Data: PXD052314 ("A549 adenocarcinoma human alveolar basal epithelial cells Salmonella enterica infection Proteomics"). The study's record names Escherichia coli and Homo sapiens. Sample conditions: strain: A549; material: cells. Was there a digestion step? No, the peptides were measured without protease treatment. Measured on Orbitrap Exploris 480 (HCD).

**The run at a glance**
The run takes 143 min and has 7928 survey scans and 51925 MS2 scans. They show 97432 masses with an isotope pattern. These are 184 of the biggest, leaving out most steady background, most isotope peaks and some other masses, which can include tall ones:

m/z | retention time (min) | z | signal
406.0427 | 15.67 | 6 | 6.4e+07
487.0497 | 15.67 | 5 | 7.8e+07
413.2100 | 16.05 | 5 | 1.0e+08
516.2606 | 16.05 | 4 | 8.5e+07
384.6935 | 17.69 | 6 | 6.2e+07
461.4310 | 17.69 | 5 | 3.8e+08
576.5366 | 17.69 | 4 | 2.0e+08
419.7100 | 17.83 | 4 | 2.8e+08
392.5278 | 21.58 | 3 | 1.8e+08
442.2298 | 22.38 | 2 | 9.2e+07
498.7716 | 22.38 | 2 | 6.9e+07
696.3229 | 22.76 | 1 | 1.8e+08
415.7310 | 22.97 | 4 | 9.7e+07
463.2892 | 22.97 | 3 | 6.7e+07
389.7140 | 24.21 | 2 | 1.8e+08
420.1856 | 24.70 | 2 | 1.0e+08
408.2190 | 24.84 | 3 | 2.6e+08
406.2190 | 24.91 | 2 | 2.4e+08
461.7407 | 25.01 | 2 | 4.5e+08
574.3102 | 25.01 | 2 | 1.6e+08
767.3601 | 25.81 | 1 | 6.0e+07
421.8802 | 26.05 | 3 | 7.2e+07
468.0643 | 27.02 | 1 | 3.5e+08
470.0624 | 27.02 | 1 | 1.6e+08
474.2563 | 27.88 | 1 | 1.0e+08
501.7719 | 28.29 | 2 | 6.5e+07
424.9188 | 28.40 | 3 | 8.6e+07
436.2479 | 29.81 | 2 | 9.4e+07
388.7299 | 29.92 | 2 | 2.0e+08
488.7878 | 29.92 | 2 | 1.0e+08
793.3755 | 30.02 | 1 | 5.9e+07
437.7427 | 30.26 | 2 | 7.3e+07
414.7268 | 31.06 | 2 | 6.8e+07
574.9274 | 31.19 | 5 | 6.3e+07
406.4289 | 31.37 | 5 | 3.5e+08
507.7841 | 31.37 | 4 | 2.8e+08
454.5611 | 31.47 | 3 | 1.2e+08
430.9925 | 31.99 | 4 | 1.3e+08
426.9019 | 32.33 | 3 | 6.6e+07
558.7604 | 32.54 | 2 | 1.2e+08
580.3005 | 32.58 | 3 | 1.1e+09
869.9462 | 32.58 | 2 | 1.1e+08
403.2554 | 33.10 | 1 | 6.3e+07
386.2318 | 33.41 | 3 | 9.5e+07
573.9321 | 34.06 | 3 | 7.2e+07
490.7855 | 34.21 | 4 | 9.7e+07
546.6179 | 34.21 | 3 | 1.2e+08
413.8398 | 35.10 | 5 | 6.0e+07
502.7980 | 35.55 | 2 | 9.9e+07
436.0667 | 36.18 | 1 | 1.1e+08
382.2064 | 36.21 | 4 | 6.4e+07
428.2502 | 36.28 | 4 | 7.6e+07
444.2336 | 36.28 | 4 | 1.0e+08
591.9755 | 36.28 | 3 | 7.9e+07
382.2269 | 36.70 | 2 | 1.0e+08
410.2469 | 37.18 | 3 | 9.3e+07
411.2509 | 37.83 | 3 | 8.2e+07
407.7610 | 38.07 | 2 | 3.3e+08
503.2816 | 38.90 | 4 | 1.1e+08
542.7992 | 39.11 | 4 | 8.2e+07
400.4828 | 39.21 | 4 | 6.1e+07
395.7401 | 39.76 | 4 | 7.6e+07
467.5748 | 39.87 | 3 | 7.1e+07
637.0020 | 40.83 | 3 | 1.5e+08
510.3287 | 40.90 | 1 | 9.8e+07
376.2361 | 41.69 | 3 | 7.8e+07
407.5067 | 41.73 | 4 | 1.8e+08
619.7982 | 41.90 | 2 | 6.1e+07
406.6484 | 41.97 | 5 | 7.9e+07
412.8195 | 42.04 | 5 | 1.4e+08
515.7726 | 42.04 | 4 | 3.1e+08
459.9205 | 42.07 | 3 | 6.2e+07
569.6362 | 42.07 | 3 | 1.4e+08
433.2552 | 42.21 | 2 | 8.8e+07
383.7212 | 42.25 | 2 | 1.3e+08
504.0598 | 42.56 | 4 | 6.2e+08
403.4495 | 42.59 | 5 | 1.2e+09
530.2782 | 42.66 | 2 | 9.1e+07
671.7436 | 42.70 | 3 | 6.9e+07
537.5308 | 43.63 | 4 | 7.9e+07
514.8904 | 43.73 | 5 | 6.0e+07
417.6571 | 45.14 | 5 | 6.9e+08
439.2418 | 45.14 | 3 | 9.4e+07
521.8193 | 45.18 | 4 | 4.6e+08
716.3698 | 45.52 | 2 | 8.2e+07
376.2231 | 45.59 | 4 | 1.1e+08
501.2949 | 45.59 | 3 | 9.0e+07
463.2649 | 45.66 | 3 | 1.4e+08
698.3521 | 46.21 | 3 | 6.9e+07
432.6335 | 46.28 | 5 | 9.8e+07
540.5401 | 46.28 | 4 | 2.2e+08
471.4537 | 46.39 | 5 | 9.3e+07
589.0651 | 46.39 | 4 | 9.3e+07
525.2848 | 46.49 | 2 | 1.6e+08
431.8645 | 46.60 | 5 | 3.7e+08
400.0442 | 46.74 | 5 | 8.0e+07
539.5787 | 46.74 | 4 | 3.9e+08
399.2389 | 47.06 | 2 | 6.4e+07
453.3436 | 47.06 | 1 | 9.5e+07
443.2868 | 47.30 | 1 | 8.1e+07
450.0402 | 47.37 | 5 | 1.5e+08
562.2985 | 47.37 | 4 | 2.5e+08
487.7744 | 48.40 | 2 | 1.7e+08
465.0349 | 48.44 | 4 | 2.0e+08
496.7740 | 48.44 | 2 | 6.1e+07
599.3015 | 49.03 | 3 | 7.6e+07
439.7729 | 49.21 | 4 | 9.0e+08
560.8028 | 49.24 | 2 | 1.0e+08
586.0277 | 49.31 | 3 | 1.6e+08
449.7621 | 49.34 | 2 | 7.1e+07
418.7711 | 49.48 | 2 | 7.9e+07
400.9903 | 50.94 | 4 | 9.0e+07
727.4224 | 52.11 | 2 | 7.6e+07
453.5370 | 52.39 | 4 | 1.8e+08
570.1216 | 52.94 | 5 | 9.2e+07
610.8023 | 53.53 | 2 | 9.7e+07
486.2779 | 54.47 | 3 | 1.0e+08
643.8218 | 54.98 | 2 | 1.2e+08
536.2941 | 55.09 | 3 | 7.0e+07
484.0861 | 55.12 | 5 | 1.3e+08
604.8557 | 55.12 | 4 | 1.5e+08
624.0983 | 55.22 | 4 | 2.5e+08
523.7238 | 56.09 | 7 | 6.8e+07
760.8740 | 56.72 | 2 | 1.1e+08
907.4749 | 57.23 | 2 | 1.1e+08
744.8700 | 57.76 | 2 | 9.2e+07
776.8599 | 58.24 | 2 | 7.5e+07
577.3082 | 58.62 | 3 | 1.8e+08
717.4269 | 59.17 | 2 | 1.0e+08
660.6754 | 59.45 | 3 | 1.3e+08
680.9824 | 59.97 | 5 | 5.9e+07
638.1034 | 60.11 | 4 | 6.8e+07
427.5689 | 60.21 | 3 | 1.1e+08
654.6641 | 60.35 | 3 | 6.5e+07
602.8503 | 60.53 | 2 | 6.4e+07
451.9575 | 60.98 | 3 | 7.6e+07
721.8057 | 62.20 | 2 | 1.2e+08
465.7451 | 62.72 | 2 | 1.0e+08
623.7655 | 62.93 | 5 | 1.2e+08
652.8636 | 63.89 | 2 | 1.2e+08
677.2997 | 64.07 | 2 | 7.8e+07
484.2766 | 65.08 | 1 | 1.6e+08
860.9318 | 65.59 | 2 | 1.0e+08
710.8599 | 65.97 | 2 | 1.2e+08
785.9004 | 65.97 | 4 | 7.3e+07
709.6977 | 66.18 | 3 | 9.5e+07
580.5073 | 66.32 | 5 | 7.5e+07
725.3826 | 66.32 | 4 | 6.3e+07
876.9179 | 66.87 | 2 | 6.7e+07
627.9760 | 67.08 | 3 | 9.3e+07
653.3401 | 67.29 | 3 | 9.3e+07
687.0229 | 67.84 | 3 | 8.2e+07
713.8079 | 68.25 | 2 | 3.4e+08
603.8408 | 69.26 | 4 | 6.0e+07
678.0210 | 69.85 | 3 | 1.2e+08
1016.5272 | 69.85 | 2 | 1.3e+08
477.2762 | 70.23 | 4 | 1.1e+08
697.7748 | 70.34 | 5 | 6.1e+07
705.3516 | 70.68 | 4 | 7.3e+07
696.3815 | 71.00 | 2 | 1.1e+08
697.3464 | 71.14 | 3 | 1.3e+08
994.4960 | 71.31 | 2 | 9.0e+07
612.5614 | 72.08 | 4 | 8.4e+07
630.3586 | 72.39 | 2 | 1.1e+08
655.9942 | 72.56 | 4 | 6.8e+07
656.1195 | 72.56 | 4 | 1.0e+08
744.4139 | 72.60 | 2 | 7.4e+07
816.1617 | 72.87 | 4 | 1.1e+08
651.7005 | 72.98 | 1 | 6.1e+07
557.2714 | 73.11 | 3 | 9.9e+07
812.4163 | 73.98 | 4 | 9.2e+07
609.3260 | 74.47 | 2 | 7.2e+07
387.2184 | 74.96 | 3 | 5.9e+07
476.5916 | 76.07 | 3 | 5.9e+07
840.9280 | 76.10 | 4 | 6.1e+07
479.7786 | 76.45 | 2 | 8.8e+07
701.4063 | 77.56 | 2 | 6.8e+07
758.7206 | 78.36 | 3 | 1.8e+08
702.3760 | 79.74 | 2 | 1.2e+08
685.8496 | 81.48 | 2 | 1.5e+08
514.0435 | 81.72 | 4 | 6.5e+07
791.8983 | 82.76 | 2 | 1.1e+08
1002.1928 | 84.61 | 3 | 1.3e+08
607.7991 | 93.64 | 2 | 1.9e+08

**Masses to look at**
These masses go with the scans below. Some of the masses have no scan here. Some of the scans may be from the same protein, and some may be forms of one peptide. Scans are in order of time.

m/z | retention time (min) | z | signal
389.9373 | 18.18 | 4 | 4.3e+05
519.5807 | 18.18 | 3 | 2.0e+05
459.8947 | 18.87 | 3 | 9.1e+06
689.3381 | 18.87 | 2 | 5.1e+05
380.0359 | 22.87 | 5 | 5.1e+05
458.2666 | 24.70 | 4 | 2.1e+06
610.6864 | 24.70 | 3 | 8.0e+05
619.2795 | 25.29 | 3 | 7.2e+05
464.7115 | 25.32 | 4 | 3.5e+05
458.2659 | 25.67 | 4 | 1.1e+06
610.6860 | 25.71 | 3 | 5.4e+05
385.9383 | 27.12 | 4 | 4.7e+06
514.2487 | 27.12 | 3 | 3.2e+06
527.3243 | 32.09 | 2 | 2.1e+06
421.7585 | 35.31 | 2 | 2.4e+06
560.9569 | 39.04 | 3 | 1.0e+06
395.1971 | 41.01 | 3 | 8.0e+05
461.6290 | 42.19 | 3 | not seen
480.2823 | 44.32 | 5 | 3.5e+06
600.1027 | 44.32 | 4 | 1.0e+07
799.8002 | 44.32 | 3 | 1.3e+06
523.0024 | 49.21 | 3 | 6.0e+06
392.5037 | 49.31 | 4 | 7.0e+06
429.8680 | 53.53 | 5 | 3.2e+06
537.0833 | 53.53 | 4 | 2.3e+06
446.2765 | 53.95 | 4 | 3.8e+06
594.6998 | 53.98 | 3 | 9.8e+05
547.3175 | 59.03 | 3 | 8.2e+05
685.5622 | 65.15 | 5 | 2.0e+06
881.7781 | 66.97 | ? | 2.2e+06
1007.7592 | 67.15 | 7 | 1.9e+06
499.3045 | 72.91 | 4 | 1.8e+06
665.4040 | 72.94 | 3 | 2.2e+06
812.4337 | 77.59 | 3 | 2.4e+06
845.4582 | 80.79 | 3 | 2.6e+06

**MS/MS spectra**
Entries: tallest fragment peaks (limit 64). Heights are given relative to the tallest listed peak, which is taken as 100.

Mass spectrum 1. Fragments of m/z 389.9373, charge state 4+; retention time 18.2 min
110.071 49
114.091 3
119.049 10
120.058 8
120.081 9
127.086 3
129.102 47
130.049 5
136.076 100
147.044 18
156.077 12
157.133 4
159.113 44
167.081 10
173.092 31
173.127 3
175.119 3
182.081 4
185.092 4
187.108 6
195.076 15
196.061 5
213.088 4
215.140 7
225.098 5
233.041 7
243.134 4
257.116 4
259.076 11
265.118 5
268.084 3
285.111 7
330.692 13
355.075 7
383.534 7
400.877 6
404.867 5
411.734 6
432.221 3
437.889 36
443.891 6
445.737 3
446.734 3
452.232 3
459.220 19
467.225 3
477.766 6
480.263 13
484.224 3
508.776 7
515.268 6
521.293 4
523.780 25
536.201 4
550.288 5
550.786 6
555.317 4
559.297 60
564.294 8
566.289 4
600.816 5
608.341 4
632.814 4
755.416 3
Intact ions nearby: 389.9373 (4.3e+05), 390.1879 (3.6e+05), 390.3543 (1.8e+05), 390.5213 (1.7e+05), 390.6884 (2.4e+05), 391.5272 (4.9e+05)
Candidates:
1. YEM[Oxidation]ASHLRRSQY, almost certain
Peaks accounted for:
* 182.08 = y1
* 411.73 = y6^2
* 480.26 = y7^2
* 523.78 = y8^2
* 559.30 = y9^2
* 632.81 = y10^2
* 459.22 = b11^3
* 515.27 = y8-17^2
* 550.29 = y9-18^2
* 550.79 = y9-17^2
* 600.82 = y10-64^2
* 265.12 = a2
* 225.10 = int. SH
* 110.07 = imm. H
* 136.08 = imm. Y

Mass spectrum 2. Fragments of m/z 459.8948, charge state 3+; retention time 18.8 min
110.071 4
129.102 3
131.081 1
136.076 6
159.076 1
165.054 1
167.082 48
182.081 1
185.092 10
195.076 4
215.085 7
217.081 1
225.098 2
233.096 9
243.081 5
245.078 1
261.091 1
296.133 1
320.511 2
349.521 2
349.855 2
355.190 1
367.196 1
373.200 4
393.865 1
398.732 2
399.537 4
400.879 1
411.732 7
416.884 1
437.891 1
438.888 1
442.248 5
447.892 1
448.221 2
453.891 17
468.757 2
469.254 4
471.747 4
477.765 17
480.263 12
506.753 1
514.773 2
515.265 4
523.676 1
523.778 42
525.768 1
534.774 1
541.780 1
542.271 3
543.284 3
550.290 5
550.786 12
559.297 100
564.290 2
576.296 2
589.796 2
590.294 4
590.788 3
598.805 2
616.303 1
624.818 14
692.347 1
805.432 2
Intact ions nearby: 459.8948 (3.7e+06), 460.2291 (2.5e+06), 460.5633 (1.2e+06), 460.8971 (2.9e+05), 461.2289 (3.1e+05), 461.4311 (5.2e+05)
Relative to scan 1, the neutral mass is about 179.06 Da lighter. The peaks in common include scan 1's y1, y6^2, y7^2, y8^2 and y9^2.
Candidates:
1. EMASHLRRSQY, almost certain
Peaks accounted for:
* 182.08 = y1
* 355.19 = y5^2
* 411.73 = y6^2
* 480.26 = y7^2
* 523.78 = y8^2
* 349.52 = y8^3
* 559.30 = y9^2
* 373.20 = y9^3
* 624.82 = y10^2
* 416.88 = y10^3
* 261.09 = b2
* 534.77 = b9^2
* 598.81 = b10^2
* 692.35 = y5-17
* 805.43 = y6-17
* 471.75 = y7-17^2
* 514.77 = y8-18^2
* 515.27 = y8-17^2
* 550.29 = y9-18^2
* 550.79 = y9-17^2
* 616.30 = y10-17^2
* 243.08 = b2-18
* 525.77 = b9-18^2
* 589.80 = b10-18^2
* 590.29 = b10-17^2
* 233.10 = a2
* 453.89 = precursor-18^3
* 131.08 = int. AS-28
* 159.08 = int. AS
* 225.10 = int. SH
* 296.13 = int. ASH
* 110.07 = imm. H
* 136.08 = imm. Y
* 349.86 = y8^3 13C

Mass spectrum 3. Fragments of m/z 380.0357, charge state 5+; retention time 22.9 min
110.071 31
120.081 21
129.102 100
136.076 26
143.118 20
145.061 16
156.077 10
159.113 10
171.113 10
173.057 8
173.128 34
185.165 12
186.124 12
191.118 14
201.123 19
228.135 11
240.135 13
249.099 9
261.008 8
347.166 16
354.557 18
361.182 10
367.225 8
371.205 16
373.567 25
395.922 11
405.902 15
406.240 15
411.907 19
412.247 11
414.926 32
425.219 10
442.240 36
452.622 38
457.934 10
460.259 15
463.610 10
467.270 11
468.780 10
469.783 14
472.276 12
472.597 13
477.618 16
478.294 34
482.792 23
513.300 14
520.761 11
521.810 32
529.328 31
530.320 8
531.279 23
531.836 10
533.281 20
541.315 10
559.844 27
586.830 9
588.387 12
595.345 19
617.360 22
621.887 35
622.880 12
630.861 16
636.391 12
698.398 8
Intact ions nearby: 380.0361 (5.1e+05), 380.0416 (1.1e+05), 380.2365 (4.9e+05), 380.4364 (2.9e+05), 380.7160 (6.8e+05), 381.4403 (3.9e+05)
Candidates:
1. KNAGAVIGKGGKNIKALRT, highly likely
Peaks accounted for:
* 588.39 = y5
* 529.33 = y10^2
* 395.92 = y11^3
* 621.89 = y12^2
* 414.93 = y12^3
* 452.62 = y13^3
* 371.21 = b4
* 442.24 = b5
* 541.32 = b6
* 186.12 = y3-18^2
* 425.22 = b5-17
* 636.39 = b7-18
* 228.14 = int. GAV

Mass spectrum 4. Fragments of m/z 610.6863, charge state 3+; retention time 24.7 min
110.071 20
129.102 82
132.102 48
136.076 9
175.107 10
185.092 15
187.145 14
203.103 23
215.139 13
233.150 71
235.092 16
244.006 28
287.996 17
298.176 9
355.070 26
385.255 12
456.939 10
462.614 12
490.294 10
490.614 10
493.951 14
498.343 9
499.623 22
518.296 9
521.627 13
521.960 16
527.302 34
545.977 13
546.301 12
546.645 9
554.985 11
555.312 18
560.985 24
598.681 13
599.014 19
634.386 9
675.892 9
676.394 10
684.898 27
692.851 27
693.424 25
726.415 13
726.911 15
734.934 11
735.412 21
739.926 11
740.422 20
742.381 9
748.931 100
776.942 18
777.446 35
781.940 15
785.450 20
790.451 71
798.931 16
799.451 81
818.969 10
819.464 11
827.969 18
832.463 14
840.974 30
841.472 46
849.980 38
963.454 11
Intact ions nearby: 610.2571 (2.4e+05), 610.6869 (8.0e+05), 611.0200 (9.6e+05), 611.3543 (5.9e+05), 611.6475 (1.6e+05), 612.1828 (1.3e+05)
Candidates:
1. KGAKIKELRENTQTTI, highly likely
Peaks accounted for:
* 132.10 = y1
* 233.15 = y2
* 385.26 = b4
* 498.34 = b5
* 634.39 = b11^2
* 684.90 = b12^2
* 748.93 = b13^2
* 799.45 = b14^2
* 849.98 = b15^2
* 215.14 = y2-18
* 675.89 = b12-18^2
* 676.39 = b12-17^2
* 739.93 = b13-18^2
* 740.42 = b13-17^2
* 790.45 = b14-18^2
* 840.97 = b15-18^2
* 841.47 = b15-17^2
* 175.11 = int. TT-28
* 185.09 = int. TT-18
* 203.10 = int. TT

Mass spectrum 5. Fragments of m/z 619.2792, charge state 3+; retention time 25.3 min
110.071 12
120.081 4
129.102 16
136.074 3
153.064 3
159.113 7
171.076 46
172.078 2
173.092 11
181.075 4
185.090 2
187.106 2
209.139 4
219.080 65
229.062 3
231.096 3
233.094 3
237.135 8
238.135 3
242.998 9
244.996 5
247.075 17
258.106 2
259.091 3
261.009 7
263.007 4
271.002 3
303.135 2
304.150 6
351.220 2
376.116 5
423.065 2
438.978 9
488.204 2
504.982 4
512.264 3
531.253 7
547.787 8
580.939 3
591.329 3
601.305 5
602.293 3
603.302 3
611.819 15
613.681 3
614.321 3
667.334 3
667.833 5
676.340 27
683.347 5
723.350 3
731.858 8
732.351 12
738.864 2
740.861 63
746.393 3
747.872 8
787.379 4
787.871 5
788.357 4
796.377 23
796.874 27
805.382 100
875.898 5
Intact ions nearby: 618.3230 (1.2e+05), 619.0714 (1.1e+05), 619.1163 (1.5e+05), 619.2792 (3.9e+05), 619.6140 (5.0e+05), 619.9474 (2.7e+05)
Candidates:
1. DMEEEQAFKRSRNTD, highly likely
Peaks accounted for:
* 547.79 = y9^2
* 611.82 = y10^2
* 676.34 = y11^2
* 740.86 = y12^2
* 805.38 = y13^2
* 580.94 = y14^3
* 247.08 = b2
* 376.12 = b3
* 603.30 = y10-17^2
* 667.33 = y11-18^2
* 667.83 = y11-17^2
* 731.86 = y12-18^2
* 732.35 = y12-17^2
* 796.38 = y13-18^2
* 796.87 = y13-17^2
* 229.06 = b2-18
* 219.08 = a2
* 231.10 = int. EE-28
* 259.09 = int. EE
* 120.08 = imm. F

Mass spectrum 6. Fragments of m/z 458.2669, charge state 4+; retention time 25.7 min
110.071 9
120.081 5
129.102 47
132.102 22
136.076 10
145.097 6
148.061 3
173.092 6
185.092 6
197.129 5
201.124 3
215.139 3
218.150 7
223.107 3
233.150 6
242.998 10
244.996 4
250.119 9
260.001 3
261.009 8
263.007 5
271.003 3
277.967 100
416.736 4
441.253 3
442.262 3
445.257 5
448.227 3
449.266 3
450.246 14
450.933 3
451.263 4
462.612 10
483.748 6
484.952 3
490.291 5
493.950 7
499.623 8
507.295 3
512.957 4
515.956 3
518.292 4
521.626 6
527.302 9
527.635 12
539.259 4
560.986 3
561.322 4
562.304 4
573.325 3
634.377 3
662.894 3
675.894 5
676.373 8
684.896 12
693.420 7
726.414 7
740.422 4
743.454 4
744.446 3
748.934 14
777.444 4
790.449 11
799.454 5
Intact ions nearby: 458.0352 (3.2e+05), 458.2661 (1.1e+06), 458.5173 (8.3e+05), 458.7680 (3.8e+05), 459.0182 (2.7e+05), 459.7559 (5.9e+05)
Same neutral mass as scan 4, at another charge. Shared peaks include that scan's b11^2, b12^2, b13^2, b14^2, y1 and y2.
Candidates:
1. KGAKIKELRENTQTTI, highly likely
Peaks accounted for:
* 132.10 = y1
* 233.15 = y2
* 634.38 = b11^2
* 684.90 = b12^2
* 748.93 = b13^2
* 499.62 = b13^3
* 799.45 = b14^2
* 215.14 = y2-18
* 120.08 = b3-18^2
* 675.89 = b12-18^2
* 740.42 = b13-17^2
* 790.45 = b14-18^2

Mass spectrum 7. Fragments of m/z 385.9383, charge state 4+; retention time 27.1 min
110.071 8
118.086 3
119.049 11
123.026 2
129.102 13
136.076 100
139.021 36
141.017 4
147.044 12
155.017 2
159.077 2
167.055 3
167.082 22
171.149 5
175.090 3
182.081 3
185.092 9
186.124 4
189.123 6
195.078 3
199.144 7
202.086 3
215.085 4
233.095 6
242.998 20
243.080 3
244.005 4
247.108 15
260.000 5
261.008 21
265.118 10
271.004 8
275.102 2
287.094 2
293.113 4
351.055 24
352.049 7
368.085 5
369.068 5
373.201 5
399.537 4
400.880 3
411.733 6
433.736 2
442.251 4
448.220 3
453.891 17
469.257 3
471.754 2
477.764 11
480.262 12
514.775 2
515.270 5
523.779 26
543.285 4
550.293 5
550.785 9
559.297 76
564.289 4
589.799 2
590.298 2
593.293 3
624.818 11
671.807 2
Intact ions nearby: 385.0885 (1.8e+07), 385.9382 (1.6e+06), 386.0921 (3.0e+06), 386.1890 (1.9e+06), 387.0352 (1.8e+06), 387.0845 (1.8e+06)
Relative to scan 1, the neutral mass is about 16.00 Da lighter. The peaks in common include scan 1's y1, y6^2, y7^2, y8^2 and y9^2. Shifted by that mass, divided by the ion's charge: that scan's b11^3 to 453.89, y10^2 to 624.82.
Candidates:
1. YEMASHLRRSQY, almost certain
Peaks accounted for:
* 182.08 = y1
* 411.73 = y6^2
* 480.26 = y7^2
* 523.78 = y8^2
* 559.30 = y9^2
* 373.20 = y9^3
* 624.82 = y10^2
* 293.11 = b2
* 453.89 = b11^3
* 471.75 = y7-17^2
* 514.78 = y8-18^2
* 515.27 = y8-17^2
* 550.29 = y9-18^2
* 550.79 = y9-17^2
* 275.10 = b2-18
* 265.12 = a2
* 159.08 = int. AS
* 110.07 = imm. H
* 136.08 = imm. Y

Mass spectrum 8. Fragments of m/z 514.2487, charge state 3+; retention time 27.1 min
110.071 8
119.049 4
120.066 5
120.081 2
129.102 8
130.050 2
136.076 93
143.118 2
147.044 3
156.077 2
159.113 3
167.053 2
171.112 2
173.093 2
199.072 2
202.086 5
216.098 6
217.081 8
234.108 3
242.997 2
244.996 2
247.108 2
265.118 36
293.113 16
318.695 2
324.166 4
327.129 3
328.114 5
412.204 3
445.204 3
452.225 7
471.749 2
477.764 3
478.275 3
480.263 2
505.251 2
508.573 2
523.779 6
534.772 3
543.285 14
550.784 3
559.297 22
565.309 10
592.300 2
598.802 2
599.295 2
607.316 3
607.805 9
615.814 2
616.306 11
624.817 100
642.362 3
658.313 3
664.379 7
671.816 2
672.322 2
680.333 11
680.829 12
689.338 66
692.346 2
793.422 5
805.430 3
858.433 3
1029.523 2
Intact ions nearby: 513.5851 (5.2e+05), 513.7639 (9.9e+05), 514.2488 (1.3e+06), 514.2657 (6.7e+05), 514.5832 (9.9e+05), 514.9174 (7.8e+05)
The same neutral mass as scan 7, at another charge and at about the same time. Recurring here: that scan's b2, y7^2, y8^2, y9^2 and y10^2.
Candidates:
1. YEMASHLRRSQY, almost certain
Peaks accounted for:
* 480.26 = y7^2
* 523.78 = y8^2
* 559.30 = y9^2
* 624.82 = y10^2
* 689.34 = y11^2
* 293.11 = b2
* 616.31 = b10^2
* 680.33 = b11^2
* 692.35 = y5-17
* 805.43 = y6-17
* 471.75 = y7-17^2
* 1029.52 = y8-17
* 550.78 = y9-17^2
* 615.81 = y10-18^2
* 680.83 = y11-17^2
* 671.82 = b11-17^2
* 265.12 = a2
* 508.57 = precursor-17^3
* 216.10 = int. SQ
* 110.07 = imm. H
* 136.08 = imm. Y
* 672.32 = b11-17^2 13C

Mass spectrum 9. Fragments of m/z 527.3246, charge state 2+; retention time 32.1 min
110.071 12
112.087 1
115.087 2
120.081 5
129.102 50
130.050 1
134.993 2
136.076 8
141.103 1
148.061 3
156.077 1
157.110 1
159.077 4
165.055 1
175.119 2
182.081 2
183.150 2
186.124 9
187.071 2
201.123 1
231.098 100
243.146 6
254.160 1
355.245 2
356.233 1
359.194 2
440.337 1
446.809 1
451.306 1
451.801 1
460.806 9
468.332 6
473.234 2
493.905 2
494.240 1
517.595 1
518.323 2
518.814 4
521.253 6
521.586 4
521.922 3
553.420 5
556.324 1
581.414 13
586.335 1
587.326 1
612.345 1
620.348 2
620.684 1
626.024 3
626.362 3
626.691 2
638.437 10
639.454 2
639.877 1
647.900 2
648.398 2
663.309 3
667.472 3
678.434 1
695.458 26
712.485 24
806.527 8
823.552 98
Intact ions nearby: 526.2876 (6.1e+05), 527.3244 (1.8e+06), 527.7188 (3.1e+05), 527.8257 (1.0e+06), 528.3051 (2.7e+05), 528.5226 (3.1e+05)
Candidates:
1. RVVLIGGKPD, almost certain
Peaks accounted for:
* 231.10 = y2
* 359.19 = y3
* 473.23 = y5
* 355.25 = b3
* 468.33 = b4
* 581.41 = b5
* 638.44 = b6
* 695.46 = b7
* 823.55 = b8
* 460.81 = b9^2
* 451.31 = b4-17
* 678.43 = b7-17
* 806.53 = b8-17
* 451.80 = b9-18^2
* 440.34 = a4
* 553.42 = a5
* 518.32 = precursor-18^2
* 518.81 = precursor-17^2
* 186.12 = int. GK
* 243.15 = int. GGK
* 356.23 = int. IGGK
* 112.09 = imm. R-17

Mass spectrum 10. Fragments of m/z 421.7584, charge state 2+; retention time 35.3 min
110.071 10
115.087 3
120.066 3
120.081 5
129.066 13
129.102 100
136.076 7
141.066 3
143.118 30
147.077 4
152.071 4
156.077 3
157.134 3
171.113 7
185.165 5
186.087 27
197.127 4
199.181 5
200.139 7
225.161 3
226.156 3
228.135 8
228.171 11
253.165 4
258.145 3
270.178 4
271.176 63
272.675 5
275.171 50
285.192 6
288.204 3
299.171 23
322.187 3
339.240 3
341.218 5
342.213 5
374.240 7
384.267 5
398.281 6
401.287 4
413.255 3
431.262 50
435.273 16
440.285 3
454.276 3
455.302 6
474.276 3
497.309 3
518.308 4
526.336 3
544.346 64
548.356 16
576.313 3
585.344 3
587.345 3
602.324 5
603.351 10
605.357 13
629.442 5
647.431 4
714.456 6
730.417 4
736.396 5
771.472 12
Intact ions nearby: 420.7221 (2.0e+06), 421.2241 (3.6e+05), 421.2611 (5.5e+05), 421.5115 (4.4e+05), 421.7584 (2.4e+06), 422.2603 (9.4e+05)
Candidates:
1. AGGIIGVKGA, almost certain
Peaks accounted for:
* 147.08 = y2
* 275.17 = y3
* 374.24 = y4
* 431.26 = y5
* 544.35 = y6
* 272.68 = y6^2
* 714.46 = y8
* 771.47 = y9
* 129.07 = b2
* 186.09 = b3
* 299.17 = b4
* 258.15 = y3-17
* 271.18 = a4
* 228.14 = int. GGI
* 285.19 = int. GVK
* 341.22 = int. GGII
* 342.21 = int. GVKG

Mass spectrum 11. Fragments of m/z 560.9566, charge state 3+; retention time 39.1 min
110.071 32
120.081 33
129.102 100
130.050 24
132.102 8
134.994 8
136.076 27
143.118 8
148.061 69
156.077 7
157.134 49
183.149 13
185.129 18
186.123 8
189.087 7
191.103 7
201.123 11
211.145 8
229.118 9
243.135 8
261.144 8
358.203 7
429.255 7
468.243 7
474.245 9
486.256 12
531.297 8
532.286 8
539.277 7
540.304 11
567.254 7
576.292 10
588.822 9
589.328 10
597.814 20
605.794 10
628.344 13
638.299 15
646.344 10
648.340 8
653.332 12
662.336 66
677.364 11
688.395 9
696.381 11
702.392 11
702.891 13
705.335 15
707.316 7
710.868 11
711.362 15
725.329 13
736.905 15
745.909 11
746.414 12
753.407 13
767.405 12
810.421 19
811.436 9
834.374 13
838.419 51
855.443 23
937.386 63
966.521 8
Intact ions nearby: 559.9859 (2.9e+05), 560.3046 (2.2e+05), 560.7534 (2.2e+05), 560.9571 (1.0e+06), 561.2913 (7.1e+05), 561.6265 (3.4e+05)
Candidates:
1. RHESGASIKIDEPLE, almost certain
Peaks accounted for:
* 148.06 = y1
* 261.14 = y2
* 358.20 = y3
* 567.25 = b5
* 638.30 = b6
* 725.33 = b7
* 838.42 = b8
* 966.52 = b9
* 540.30 = b10^2
* 597.81 = b11^2
* 662.34 = b12^2
* 710.87 = b13^2
* 767.41 = b14^2
* 130.05 = y1-18
* 243.14 = y2-18
* 707.32 = b7-18
* 531.30 = b10-18^2
* 653.33 = b12-18^2
* 810.42 = a8
* 486.26 = int. KIDE
* 110.07 = imm. H
Probably co-isolated: ALCEENMRGV (2+), giving b2 185.13, y5 576.29, y6 705.34, y7 834.37, y8 937.39

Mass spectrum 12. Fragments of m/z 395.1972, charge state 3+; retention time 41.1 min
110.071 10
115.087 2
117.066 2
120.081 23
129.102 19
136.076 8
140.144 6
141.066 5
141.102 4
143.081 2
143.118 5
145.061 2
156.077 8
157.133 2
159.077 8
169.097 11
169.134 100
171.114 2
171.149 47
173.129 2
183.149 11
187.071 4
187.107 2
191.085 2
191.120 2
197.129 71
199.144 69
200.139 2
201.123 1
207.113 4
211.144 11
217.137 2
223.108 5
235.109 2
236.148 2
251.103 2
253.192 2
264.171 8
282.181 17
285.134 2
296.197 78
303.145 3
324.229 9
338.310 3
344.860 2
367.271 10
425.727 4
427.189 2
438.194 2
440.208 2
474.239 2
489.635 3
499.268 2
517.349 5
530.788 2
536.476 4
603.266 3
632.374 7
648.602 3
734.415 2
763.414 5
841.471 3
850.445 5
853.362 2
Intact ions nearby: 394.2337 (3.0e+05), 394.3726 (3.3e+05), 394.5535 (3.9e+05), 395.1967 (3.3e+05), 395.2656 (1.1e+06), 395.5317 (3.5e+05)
Candidates:
1. GEFSMDLRTK, highly likely
Peaks accounted for:
* 517.35 = y4
* 632.37 = y5
* 763.41 = y6
* 850.45 = y7
* 425.73 = y7^2
* 187.07 = b2
* 129.10 = y1-18
* 159.08 = a2
* 120.08 = imm. F

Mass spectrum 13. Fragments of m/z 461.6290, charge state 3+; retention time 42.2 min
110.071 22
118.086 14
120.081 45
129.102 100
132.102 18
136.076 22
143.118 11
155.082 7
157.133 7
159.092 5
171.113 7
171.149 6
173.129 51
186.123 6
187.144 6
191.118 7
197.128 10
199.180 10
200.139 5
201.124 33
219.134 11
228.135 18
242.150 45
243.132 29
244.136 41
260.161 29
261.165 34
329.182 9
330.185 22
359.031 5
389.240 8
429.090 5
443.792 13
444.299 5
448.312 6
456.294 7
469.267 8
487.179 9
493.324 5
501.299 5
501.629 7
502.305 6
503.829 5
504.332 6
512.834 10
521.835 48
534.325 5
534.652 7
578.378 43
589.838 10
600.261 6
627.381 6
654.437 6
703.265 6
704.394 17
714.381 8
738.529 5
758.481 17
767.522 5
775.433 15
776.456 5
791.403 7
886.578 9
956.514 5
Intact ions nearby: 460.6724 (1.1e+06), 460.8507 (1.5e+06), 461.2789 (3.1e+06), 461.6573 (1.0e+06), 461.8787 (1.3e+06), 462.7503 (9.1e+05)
Candidates:
1. GGIIGVKGAKIKEL, almost certain
Peaks accounted for:
* 132.10 = y1
* 389.24 = y3
* 758.48 = y7
* 886.58 = y8
* 443.79 = y8^2
* 493.32 = y9^2
* 521.84 = y10^2
* 578.38 = y11^2
* 228.14 = b3
* 243.13 = y2-18
* 512.83 = y10-18^2
* 200.14 = a3

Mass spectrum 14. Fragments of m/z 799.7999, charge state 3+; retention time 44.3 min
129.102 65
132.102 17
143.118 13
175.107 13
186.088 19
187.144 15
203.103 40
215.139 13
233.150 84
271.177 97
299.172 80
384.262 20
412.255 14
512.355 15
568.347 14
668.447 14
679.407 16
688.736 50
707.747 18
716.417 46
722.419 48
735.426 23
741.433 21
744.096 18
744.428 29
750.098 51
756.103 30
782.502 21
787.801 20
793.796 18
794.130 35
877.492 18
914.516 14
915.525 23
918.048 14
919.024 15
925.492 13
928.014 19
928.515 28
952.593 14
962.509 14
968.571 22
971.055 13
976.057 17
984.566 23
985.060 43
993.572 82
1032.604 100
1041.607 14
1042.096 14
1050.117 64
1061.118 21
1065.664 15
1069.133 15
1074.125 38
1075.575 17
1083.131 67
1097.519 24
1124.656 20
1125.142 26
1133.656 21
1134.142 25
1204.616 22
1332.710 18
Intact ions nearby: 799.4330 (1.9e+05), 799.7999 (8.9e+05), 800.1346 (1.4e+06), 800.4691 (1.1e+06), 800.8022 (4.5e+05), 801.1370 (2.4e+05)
Relative to scan 6, this peptide measures about 567.34 Da heavier. The peaks in common include that scan's y1 and y2. Shifted by that mass, divided by the ion's charge: that scan's b11^2 to 918.05 (b18^2 here), b12^2 to 968.57 (b19^2 here), b13^2 to 1032.60 (b20^2 here), b14^2 to 1083.13 (b21^2 here).
Candidates:
1. AGGIIGVKGAKIKELRENTQTTI, almost certain
Peaks accounted for:
* 132.10 = y1
* 233.15 = y2
* 1075.58 = y9
* 1204.62 = y10
* 1332.71 = y11
* 915.53 = y16^2
* 993.57 = y18^2
* 1050.12 = y19^2
* 186.09 = b3
* 299.17 = b4
* 412.26 = b5
* 568.35 = b7
* 952.59 = b11
* 918.05 = b18^2
* 968.57 = b19^2
* 1032.60 = b20^2
* 1083.13 = b21^2
* 1133.66 = b22^2
* 215.14 = y2-18
* 984.57 = y18-18^2
* 985.06 = y18-17^2
* 1041.61 = y19-17^2
* 679.41 = b8-17
* 1074.13 = b21-18^2
* 1125.14 = b22-17^2
* 271.18 = a4
* 384.26 = a5
* 793.80 = precursor-18^3
* 794.13 = precursor-17^3
* 175.11 = int. TT-28
* 203.10 = int. TT

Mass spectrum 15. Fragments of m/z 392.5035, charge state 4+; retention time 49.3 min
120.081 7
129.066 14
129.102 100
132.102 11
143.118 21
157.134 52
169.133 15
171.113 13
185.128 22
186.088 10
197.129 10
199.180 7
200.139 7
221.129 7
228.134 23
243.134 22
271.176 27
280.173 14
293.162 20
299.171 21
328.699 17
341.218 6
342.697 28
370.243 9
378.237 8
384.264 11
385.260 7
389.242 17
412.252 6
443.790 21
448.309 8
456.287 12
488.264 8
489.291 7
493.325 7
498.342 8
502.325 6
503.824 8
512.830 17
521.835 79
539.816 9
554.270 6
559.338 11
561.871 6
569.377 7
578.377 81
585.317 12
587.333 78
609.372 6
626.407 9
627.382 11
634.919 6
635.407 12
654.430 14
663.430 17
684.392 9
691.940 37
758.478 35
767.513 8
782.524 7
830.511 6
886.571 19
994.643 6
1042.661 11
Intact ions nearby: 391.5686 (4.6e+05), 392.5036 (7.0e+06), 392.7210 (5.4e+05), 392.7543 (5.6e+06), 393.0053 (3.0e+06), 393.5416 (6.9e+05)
Relative to scan 13, this peptide measures about 184.12 Da heavier. The peaks in common include that scan's y1, y3, y7, y8, y8^2, y9^2, y10^2 and y11^2. Moved by the same mass: scan 13's b3 to 412.25 (b5 here).
Candidates:
1. LAGGIIGVKGAKIKEL, almost certain
Peaks accounted for:
* 132.10 = y1
* 389.24 = y3
* 502.33 = y4
* 758.48 = y7
* 886.57 = y8
* 443.79 = y8^2
* 493.33 = y9^2
* 1042.66 = y10
* 521.84 = y10^2
* 578.38 = y11^2
* 634.92 = y12^2
* 663.43 = y13^2
* 691.94 = y14^2
* 185.13 = b2
* 299.17 = b4
* 412.25 = b5
* 243.13 = y2-18
* 512.83 = y10-18^2
* 569.38 = y11-18^2
* 626.41 = y12-17^2
* 654.43 = y13-18^2
* 157.13 = a2
* 271.18 = a4
* 129.07 = int. AG
* 143.12 = int. GI-28
* 171.11 = int. GI
* 186.09 = int. AGG
* 200.14 = int. AK
* 228.13 = int. GGI
* 341.22 = int. GGII
* 370.24 = int. GAKI

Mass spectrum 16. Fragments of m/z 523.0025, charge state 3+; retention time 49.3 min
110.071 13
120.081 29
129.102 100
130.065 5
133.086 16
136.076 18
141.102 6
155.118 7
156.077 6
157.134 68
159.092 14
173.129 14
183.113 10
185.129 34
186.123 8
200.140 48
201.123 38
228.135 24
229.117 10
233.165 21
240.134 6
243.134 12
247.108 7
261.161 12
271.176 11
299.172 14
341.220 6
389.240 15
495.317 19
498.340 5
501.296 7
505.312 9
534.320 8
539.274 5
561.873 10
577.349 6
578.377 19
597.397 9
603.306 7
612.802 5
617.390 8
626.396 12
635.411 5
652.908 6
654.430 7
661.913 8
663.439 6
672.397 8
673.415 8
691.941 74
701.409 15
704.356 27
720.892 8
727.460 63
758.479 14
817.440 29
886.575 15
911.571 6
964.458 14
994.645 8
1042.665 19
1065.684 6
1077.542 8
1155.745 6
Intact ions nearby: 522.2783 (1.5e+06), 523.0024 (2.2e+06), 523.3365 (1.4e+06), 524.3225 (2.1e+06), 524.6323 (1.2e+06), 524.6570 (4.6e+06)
Same neutral mass as scan 15, in a different charge state and at about the same time. Shared peaks include scan 15's b2, b4, y3, y7, y8, y10, y11^2 and y14^2.
Candidates:
1. LAGGIIGVKGAKIKEL, almost certain
Peaks accounted for:
* 389.24 = y3
* 758.48 = y7
* 886.58 = y8
* 1042.67 = y10
* 1155.75 = y11
* 578.38 = y11^2
* 691.94 = y14^2
* 727.46 = y15^2
* 185.13 = b2
* 299.17 = b4
* 1065.68 = b12
* 243.13 = y2-18
* 654.43 = y13-18^2
* 157.13 = a2
* 271.18 = a4
* 228.14 = int. GGI
* 341.22 = int. GGII

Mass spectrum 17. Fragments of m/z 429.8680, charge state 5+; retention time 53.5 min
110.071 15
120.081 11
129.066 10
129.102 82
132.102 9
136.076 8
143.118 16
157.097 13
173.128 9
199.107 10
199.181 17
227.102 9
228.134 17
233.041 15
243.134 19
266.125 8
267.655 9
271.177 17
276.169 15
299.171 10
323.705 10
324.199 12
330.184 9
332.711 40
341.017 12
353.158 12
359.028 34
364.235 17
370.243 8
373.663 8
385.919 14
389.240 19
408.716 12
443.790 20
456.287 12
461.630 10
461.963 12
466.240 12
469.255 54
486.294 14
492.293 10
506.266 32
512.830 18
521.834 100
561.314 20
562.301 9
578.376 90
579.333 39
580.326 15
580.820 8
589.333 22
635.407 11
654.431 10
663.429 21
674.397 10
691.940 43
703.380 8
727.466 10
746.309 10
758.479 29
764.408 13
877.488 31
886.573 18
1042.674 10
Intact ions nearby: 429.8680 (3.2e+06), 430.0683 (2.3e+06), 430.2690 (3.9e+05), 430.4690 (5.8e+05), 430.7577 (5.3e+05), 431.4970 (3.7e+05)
Compared with scan 16, the neutral mass is about 578.32 Da heavier. Recurring here: that scan's y3, y7, y8, y11^2, y14^2 and y15^2. Shifted by that mass: that scan's b4 to 877.49 (b9 here).
Candidates:
1. LIHQSLAGGIIGVKGAKIKEL, almost certain
Peaks accounted for:
* 132.10 = y1
* 389.24 = y3
* 758.48 = y7
* 886.57 = y8
* 443.79 = y8^2
* 521.83 = y10^2
* 578.38 = y11^2
* 385.92 = y11^3
* 663.43 = y13^2
* 691.94 = y14^2
* 461.63 = y14^3
* 727.47 = y15^2
* 364.24 = b3
* 492.29 = b4
* 877.49 = b9
* 243.13 = y2-18
* 512.83 = y10-18^2
* 654.43 = y13-18^2
* 561.31 = b5-18
* 562.30 = b5-17
* 674.40 = b6-18
* 199.18 = a2
* 129.07 = int. AG
* 129.10 = int. GV-28
* 157.10 = int. GV
* 228.13 = int. GGI
* 266.13 = int. HQ
* 299.17 = int. LAGG
* 353.16 = int. HQS
* 370.24 = int. GAKI
* 466.24 = int. IHQS
* 110.07 = imm. H
* 461.96 = y14^3 13C

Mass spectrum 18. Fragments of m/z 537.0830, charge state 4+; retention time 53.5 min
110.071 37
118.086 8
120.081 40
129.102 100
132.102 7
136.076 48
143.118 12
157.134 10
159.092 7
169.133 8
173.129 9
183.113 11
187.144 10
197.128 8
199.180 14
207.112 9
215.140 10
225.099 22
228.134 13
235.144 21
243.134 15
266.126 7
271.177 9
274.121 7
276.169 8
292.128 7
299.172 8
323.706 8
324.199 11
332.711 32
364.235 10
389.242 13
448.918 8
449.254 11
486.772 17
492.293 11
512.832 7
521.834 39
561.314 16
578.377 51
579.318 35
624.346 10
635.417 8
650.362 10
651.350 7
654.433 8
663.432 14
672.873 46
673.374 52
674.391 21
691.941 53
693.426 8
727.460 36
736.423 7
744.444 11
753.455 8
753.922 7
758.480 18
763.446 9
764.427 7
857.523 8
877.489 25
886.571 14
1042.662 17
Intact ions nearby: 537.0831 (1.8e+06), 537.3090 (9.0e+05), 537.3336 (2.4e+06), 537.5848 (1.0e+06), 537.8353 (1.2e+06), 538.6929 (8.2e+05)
The same neutral mass as scan 17, in a different charge state and at about the same time. Shared peaks include that scan's y3, y7, y8, y10^2, y11^2, y13^2, y14^2 and y15^2.
Candidates:
1. LIHQSLAGGIIGVKGAKIKEL, almost certain
Peaks accounted for:
* 132.10 = y1
* 389.24 = y3
* 758.48 = y7
* 886.57 = y8
* 1042.66 = y10
* 521.83 = y10^2
* 578.38 = y11^2
* 663.43 = y13^2
* 691.94 = y14^2
* 727.46 = y15^2
* 364.24 = b3
* 492.29 = b4
* 763.45 = b7
* 877.49 = b9
* 243.13 = y2-18
* 512.83 = y10-18^2
* 561.31 = b5-18
* 199.18 = a2
* 228.13 = int. GGI
* 266.13 = int. HQ
* 299.17 = int. LAGG
* 110.07 = imm. H

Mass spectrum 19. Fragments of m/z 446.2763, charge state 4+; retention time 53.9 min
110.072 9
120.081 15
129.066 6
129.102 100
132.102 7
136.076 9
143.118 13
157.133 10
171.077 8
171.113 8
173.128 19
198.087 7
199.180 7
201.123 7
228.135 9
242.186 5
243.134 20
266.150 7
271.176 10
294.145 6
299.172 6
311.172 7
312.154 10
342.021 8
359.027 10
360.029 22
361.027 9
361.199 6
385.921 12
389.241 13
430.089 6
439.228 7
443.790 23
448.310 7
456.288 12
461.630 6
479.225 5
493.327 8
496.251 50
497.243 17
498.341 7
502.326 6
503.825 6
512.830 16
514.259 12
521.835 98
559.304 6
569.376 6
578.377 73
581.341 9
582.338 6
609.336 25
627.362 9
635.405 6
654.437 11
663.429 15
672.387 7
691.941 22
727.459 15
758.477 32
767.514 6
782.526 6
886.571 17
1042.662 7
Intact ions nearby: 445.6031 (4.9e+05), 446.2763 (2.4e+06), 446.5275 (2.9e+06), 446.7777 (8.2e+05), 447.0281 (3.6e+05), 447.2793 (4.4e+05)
Relative to scan 16, the neutral mass is about 215.09 Da heavier. The peaks in common include that scan's y3, y7, y8, y10, y11^2, y14^2 and y15^2. Shifted by that mass: that scan's b4 to 514.26 (b6 here).
Candidates:
1. QSLAGGIIGVKGAKIKEL, almost certain
Peaks accounted for:
* 132.10 = y1
* 389.24 = y3
* 502.33 = y4
* 758.48 = y7
* 886.57 = y8
* 443.79 = y8^2
* 493.33 = y9^2
* 1042.66 = y10
* 521.84 = y10^2
* 578.38 = y11^2
* 385.92 = y11^3
* 663.43 = y13^2
* 691.94 = y14^2
* 461.63 = y14^3
* 727.46 = y15^2
* 514.26 = b6
* 243.13 = y2-18
* 512.83 = y10-18^2
* 569.38 = y11-18^2
* 198.09 = b2-18
* 311.17 = b3-18
* 312.15 = b3-17
* 439.23 = b5-18
* 496.25 = b6-18
* 609.34 = b7-18
* 129.07 = int. AG
* 143.12 = int. GI-28
* 171.11 = int. GI
* 173.13 = int. SL-28
* 201.12 = int. SL
* 228.14 = int. GGI
* 242.19 = int. KI
* 299.17 = int. LAGG

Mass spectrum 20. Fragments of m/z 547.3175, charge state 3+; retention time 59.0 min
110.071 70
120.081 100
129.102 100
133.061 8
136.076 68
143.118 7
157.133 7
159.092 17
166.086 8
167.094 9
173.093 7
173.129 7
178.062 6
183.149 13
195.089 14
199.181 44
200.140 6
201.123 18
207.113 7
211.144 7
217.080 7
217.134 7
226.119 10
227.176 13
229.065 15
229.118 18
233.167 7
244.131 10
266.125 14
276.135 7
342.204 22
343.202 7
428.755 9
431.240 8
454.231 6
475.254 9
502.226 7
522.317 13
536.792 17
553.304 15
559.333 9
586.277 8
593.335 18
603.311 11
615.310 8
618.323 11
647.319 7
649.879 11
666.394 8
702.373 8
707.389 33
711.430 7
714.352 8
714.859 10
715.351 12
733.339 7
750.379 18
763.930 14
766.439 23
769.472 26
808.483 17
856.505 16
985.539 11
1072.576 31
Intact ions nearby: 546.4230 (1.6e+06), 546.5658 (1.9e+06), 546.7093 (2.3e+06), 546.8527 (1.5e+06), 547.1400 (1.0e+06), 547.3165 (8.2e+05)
Candidates:
1. ILDLISESPIKGRAQ, almost certain
Peaks accounted for:
* 431.24 = y4
* 559.33 = y5
* 769.47 = y7
* 856.51 = y8
* 428.76 = y8^2
* 985.54 = y9
* 1072.58 = y10
* 536.79 = y10^2
* 593.34 = y11^2
* 649.88 = y12^2
* 707.39 = y13^2
* 763.93 = y14^2
* 227.18 = b2
* 342.20 = b3
* 766.44 = b7-18
* 199.18 = a2

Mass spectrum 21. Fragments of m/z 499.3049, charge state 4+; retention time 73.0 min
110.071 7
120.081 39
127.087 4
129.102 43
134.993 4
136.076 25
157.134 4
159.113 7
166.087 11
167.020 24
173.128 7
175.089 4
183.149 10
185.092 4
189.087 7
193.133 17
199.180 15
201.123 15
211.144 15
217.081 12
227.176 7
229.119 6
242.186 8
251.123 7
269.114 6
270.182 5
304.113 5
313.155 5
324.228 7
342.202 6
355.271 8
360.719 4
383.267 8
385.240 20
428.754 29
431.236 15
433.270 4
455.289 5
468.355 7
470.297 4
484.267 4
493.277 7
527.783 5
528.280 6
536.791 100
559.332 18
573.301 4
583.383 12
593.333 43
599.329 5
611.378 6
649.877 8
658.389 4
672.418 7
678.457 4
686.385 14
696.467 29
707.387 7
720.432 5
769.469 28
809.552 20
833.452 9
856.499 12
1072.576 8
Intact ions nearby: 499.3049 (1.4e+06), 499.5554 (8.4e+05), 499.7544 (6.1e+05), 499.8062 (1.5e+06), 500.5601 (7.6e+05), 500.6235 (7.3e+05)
Against scan 20, the neutral mass is about 354.26 Da heavier. The peaks in common include that scan's y7, y8, y8^2, y10, y10^2, y11^2, y12^2 and y13^2. Shifted by that mass: that scan's b3 to 696.47 (b6 here).
Candidates:
1. IKIILDLISESPIKGRAQ, almost certain
Peaks accounted for:
* 431.24 = y4
* 559.33 = y5
* 672.42 = y6
* 769.47 = y7
* 385.24 = y7^2
* 856.50 = y8
* 428.75 = y8^2
* 493.28 = y9^2
* 1072.58 = y10
* 536.79 = y10^2
* 593.33 = y11^2
* 649.88 = y12^2
* 707.39 = y13^2
* 242.19 = b2
* 355.27 = b3
* 468.36 = b4
* 696.47 = b6
* 809.55 = b7
* 484.27 = y9-18^2
* 527.78 = y10-18^2
* 528.28 = y10-17^2
* 678.46 = b6-18
* 173.13 = int. IS-28
* 183.15 = int. PI-28
* 185.09 = int. SP
* 189.09 = int. SE-28
* 199.18 = int. II-28
* 201.12 = int. IS
* 211.14 = int. PI
* 217.08 = int. SE
* 227.18 = int. II
* 229.12 = int. LD
* 304.11 = int. SES
* 342.20 = int. ILD
* 455.29 = int. IILD

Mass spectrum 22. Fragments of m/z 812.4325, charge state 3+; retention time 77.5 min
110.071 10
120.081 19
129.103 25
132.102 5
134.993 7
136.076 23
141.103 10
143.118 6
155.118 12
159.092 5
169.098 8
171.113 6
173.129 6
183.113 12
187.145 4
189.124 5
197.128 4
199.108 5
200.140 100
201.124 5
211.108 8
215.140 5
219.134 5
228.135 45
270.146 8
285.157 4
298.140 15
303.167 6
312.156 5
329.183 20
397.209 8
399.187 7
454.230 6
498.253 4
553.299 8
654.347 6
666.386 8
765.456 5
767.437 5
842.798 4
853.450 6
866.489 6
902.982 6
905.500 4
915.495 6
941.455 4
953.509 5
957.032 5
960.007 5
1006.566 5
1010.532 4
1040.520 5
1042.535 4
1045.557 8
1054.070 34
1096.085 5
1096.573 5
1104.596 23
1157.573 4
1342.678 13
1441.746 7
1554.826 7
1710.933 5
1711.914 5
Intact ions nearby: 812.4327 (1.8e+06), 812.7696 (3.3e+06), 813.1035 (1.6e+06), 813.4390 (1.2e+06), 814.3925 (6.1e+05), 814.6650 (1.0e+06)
Candidates:
1. NITPAEVGVLVGKDRSSFYVNGL, almost certain
Peaks accounted for:
* 132.10 = y1
* 189.12 = y2
* 303.17 = y3
* 1042.54 = y9
* 1342.68 = y12
* 1441.75 = y13
* 1554.83 = y14
* 1710.93 = y16
* 905.50 = y17^2
* 1054.07 = y20^2
* 1104.60 = y21^2
* 228.14 = b2
* 329.18 = b3
* 171.11 = y2-18
* 285.16 = y3-18
* 1045.56 = y20-17^2
* 1096.09 = y21-17^2
* 211.11 = b2-17
* 312.16 = b3-17
* 200.14 = a2
* 141.10 = int. PA-28
* 169.10 = int. PA
* 187.15 = int. IT-28
* 197.13 = int. IT-18
* 199.11 = int. TP
* 215.14 = int. IT
* 270.15 = int. TPA
* 298.14 = int. PAE
* 397.21 = int. PAEV
* 399.19 = int. TPAE
* 454.23 = int. PAEVG
* 553.30 = int. PAEVGV
* 120.08 = imm. F
* 136.08 = imm. Y

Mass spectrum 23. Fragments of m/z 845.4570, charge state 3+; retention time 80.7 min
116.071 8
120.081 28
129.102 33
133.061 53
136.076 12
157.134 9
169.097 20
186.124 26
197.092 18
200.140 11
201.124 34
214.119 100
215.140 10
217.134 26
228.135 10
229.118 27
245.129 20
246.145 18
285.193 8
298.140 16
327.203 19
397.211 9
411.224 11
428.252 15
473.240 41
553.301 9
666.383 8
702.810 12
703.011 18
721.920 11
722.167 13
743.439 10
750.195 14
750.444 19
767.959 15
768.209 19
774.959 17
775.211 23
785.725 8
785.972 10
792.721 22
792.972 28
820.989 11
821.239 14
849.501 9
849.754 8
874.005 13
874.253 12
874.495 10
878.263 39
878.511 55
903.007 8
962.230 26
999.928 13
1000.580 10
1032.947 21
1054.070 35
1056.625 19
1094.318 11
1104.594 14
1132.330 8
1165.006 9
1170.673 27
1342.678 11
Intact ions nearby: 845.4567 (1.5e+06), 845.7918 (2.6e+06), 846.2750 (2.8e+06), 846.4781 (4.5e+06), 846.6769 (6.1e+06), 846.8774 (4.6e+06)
Against scan 22, this peptide measures about 99.07 Da heavier. The peaks in common include scan 22's y12, y20^2 and y21^2. Moved by the same mass: that scan's b2 to 327.20 (b3 here), b3 to 428.25 (b4 here).
Candidates:
1. VNITPAEVGVLVGKDRSSFYVNGL, about even
2. VNITPAEVGVLVGKDRSSFYVGNL, less likely
Peaks accounted for (top candidate):
* 1342.68 = y12
* 1054.07 = y20^2
* 1104.59 = y21^2
* 214.12 = b2
* 327.20 = b3
* 428.25 = b4
* 197.09 = b2-17
* 411.22 = b4-17
* 903.01 = b18-18^2
* 186.12 = a2
* 285.19 = int. VGK
* 298.14 = int. PAE
* 397.21 = int. PAEV
* 553.30 = int. PAEVGV
* 120.08 = imm. F
* 136.08 = imm. Y

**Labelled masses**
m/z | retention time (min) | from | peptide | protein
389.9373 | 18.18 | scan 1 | YEM[Oxidation]ASHLRRSQY | PFN1
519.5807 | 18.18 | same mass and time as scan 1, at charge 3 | YEM[Oxidation]ASHLRRSQY | PFN1
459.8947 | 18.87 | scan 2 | EMASHLRRSQY | PFN1
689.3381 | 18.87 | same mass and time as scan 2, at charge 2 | EMASHLRRSQY | PFN1
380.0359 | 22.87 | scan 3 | KNAGAVIGKGGKNIKALRT | HNRNPK
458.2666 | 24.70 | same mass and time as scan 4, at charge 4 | KGAKIKELRENTQTTI | HNRNPK
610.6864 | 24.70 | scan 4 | KGAKIKELRENTQTTI | HNRNPK
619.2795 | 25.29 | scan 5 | DMEEEQAFKRSRNTD | HNRNPK
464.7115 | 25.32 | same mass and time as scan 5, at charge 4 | DMEEEQAFKRSRNTD | HNRNPK
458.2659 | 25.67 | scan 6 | KGAKIKELRENTQTTI | HNRNPK
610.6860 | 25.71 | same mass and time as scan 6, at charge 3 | KGAKIKELRENTQTTI | HNRNPK
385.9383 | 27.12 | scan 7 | YEMASHLRRSQY | PFN1
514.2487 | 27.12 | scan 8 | YEMASHLRRSQY | PFN1
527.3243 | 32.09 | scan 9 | RVVLIGGKPD | HNRNPK
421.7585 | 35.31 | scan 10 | AGGIIGVKGA | HNRNPK
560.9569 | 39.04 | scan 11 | RHESGASIKIDEPLE | HNRNPK
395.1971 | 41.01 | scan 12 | GEFSMDLRTK | PFN1
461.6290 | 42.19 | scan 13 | GGIIGVKGAKIKEL | HNRNPK
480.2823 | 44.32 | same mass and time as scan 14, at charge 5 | AGGIIGVKGAKIKELRENTQTTI | HNRNPK
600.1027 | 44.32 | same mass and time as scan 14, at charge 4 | AGGIIGVKGAKIKELRENTQTTI | HNRNPK
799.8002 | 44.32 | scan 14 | AGGIIGVKGAKIKELRENTQTTI | HNRNPK
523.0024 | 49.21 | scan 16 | LAGGIIGVKGAKIKEL | HNRNPK
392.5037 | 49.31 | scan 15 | LAGGIIGVKGAKIKEL | HNRNPK
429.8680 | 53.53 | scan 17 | LIHQSLAGGIIGVKGAKIKEL | HNRNPK
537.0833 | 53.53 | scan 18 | LIHQSLAGGIIGVKGAKIKEL | HNRNPK
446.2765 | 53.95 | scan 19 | QSLAGGIIGVKGAKIKEL | HNRNPK
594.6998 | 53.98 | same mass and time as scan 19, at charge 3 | QSLAGGIIGVKGAKIKEL | HNRNPK
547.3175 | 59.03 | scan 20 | ILDLISESPIKGRAQ | HNRNPK
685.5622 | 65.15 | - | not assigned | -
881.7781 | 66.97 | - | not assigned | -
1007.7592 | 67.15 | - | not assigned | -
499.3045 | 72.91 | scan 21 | IKIILDLISESPIKGRAQ | HNRNPK
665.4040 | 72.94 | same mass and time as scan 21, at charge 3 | IKIILDLISESPIKGRAQ | HNRNPK
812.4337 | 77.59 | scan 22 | NITPAEVGVLVGKDRSSFYVNGL | PFN1
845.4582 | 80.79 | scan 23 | VNITPAEVGVLVGKDRSSFYVNGL (uncertain) | PFN1, if the peptide is right

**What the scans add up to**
- Scans 1, 2, 7, 8, 12 and 22: 4 peptides of Profilin-1 (PFN1, P07737). These scans cover residues 42-64, 82-91 and 129-140 of its 140 residues. Scan 23 may belong here too.
- Scans 3, 4, 5, 6, 9, 10, 11, 13, 14, 15, 16, 17, 18, 19, 20 and 21: 13 peptides of Heterogeneous nuclear ribonucleoprotein K (HNRNPK, P61978). These scans cover residues 26-40, 52-70, 150-178, 191-200, 206-223 and 414-428 of its 463 residues.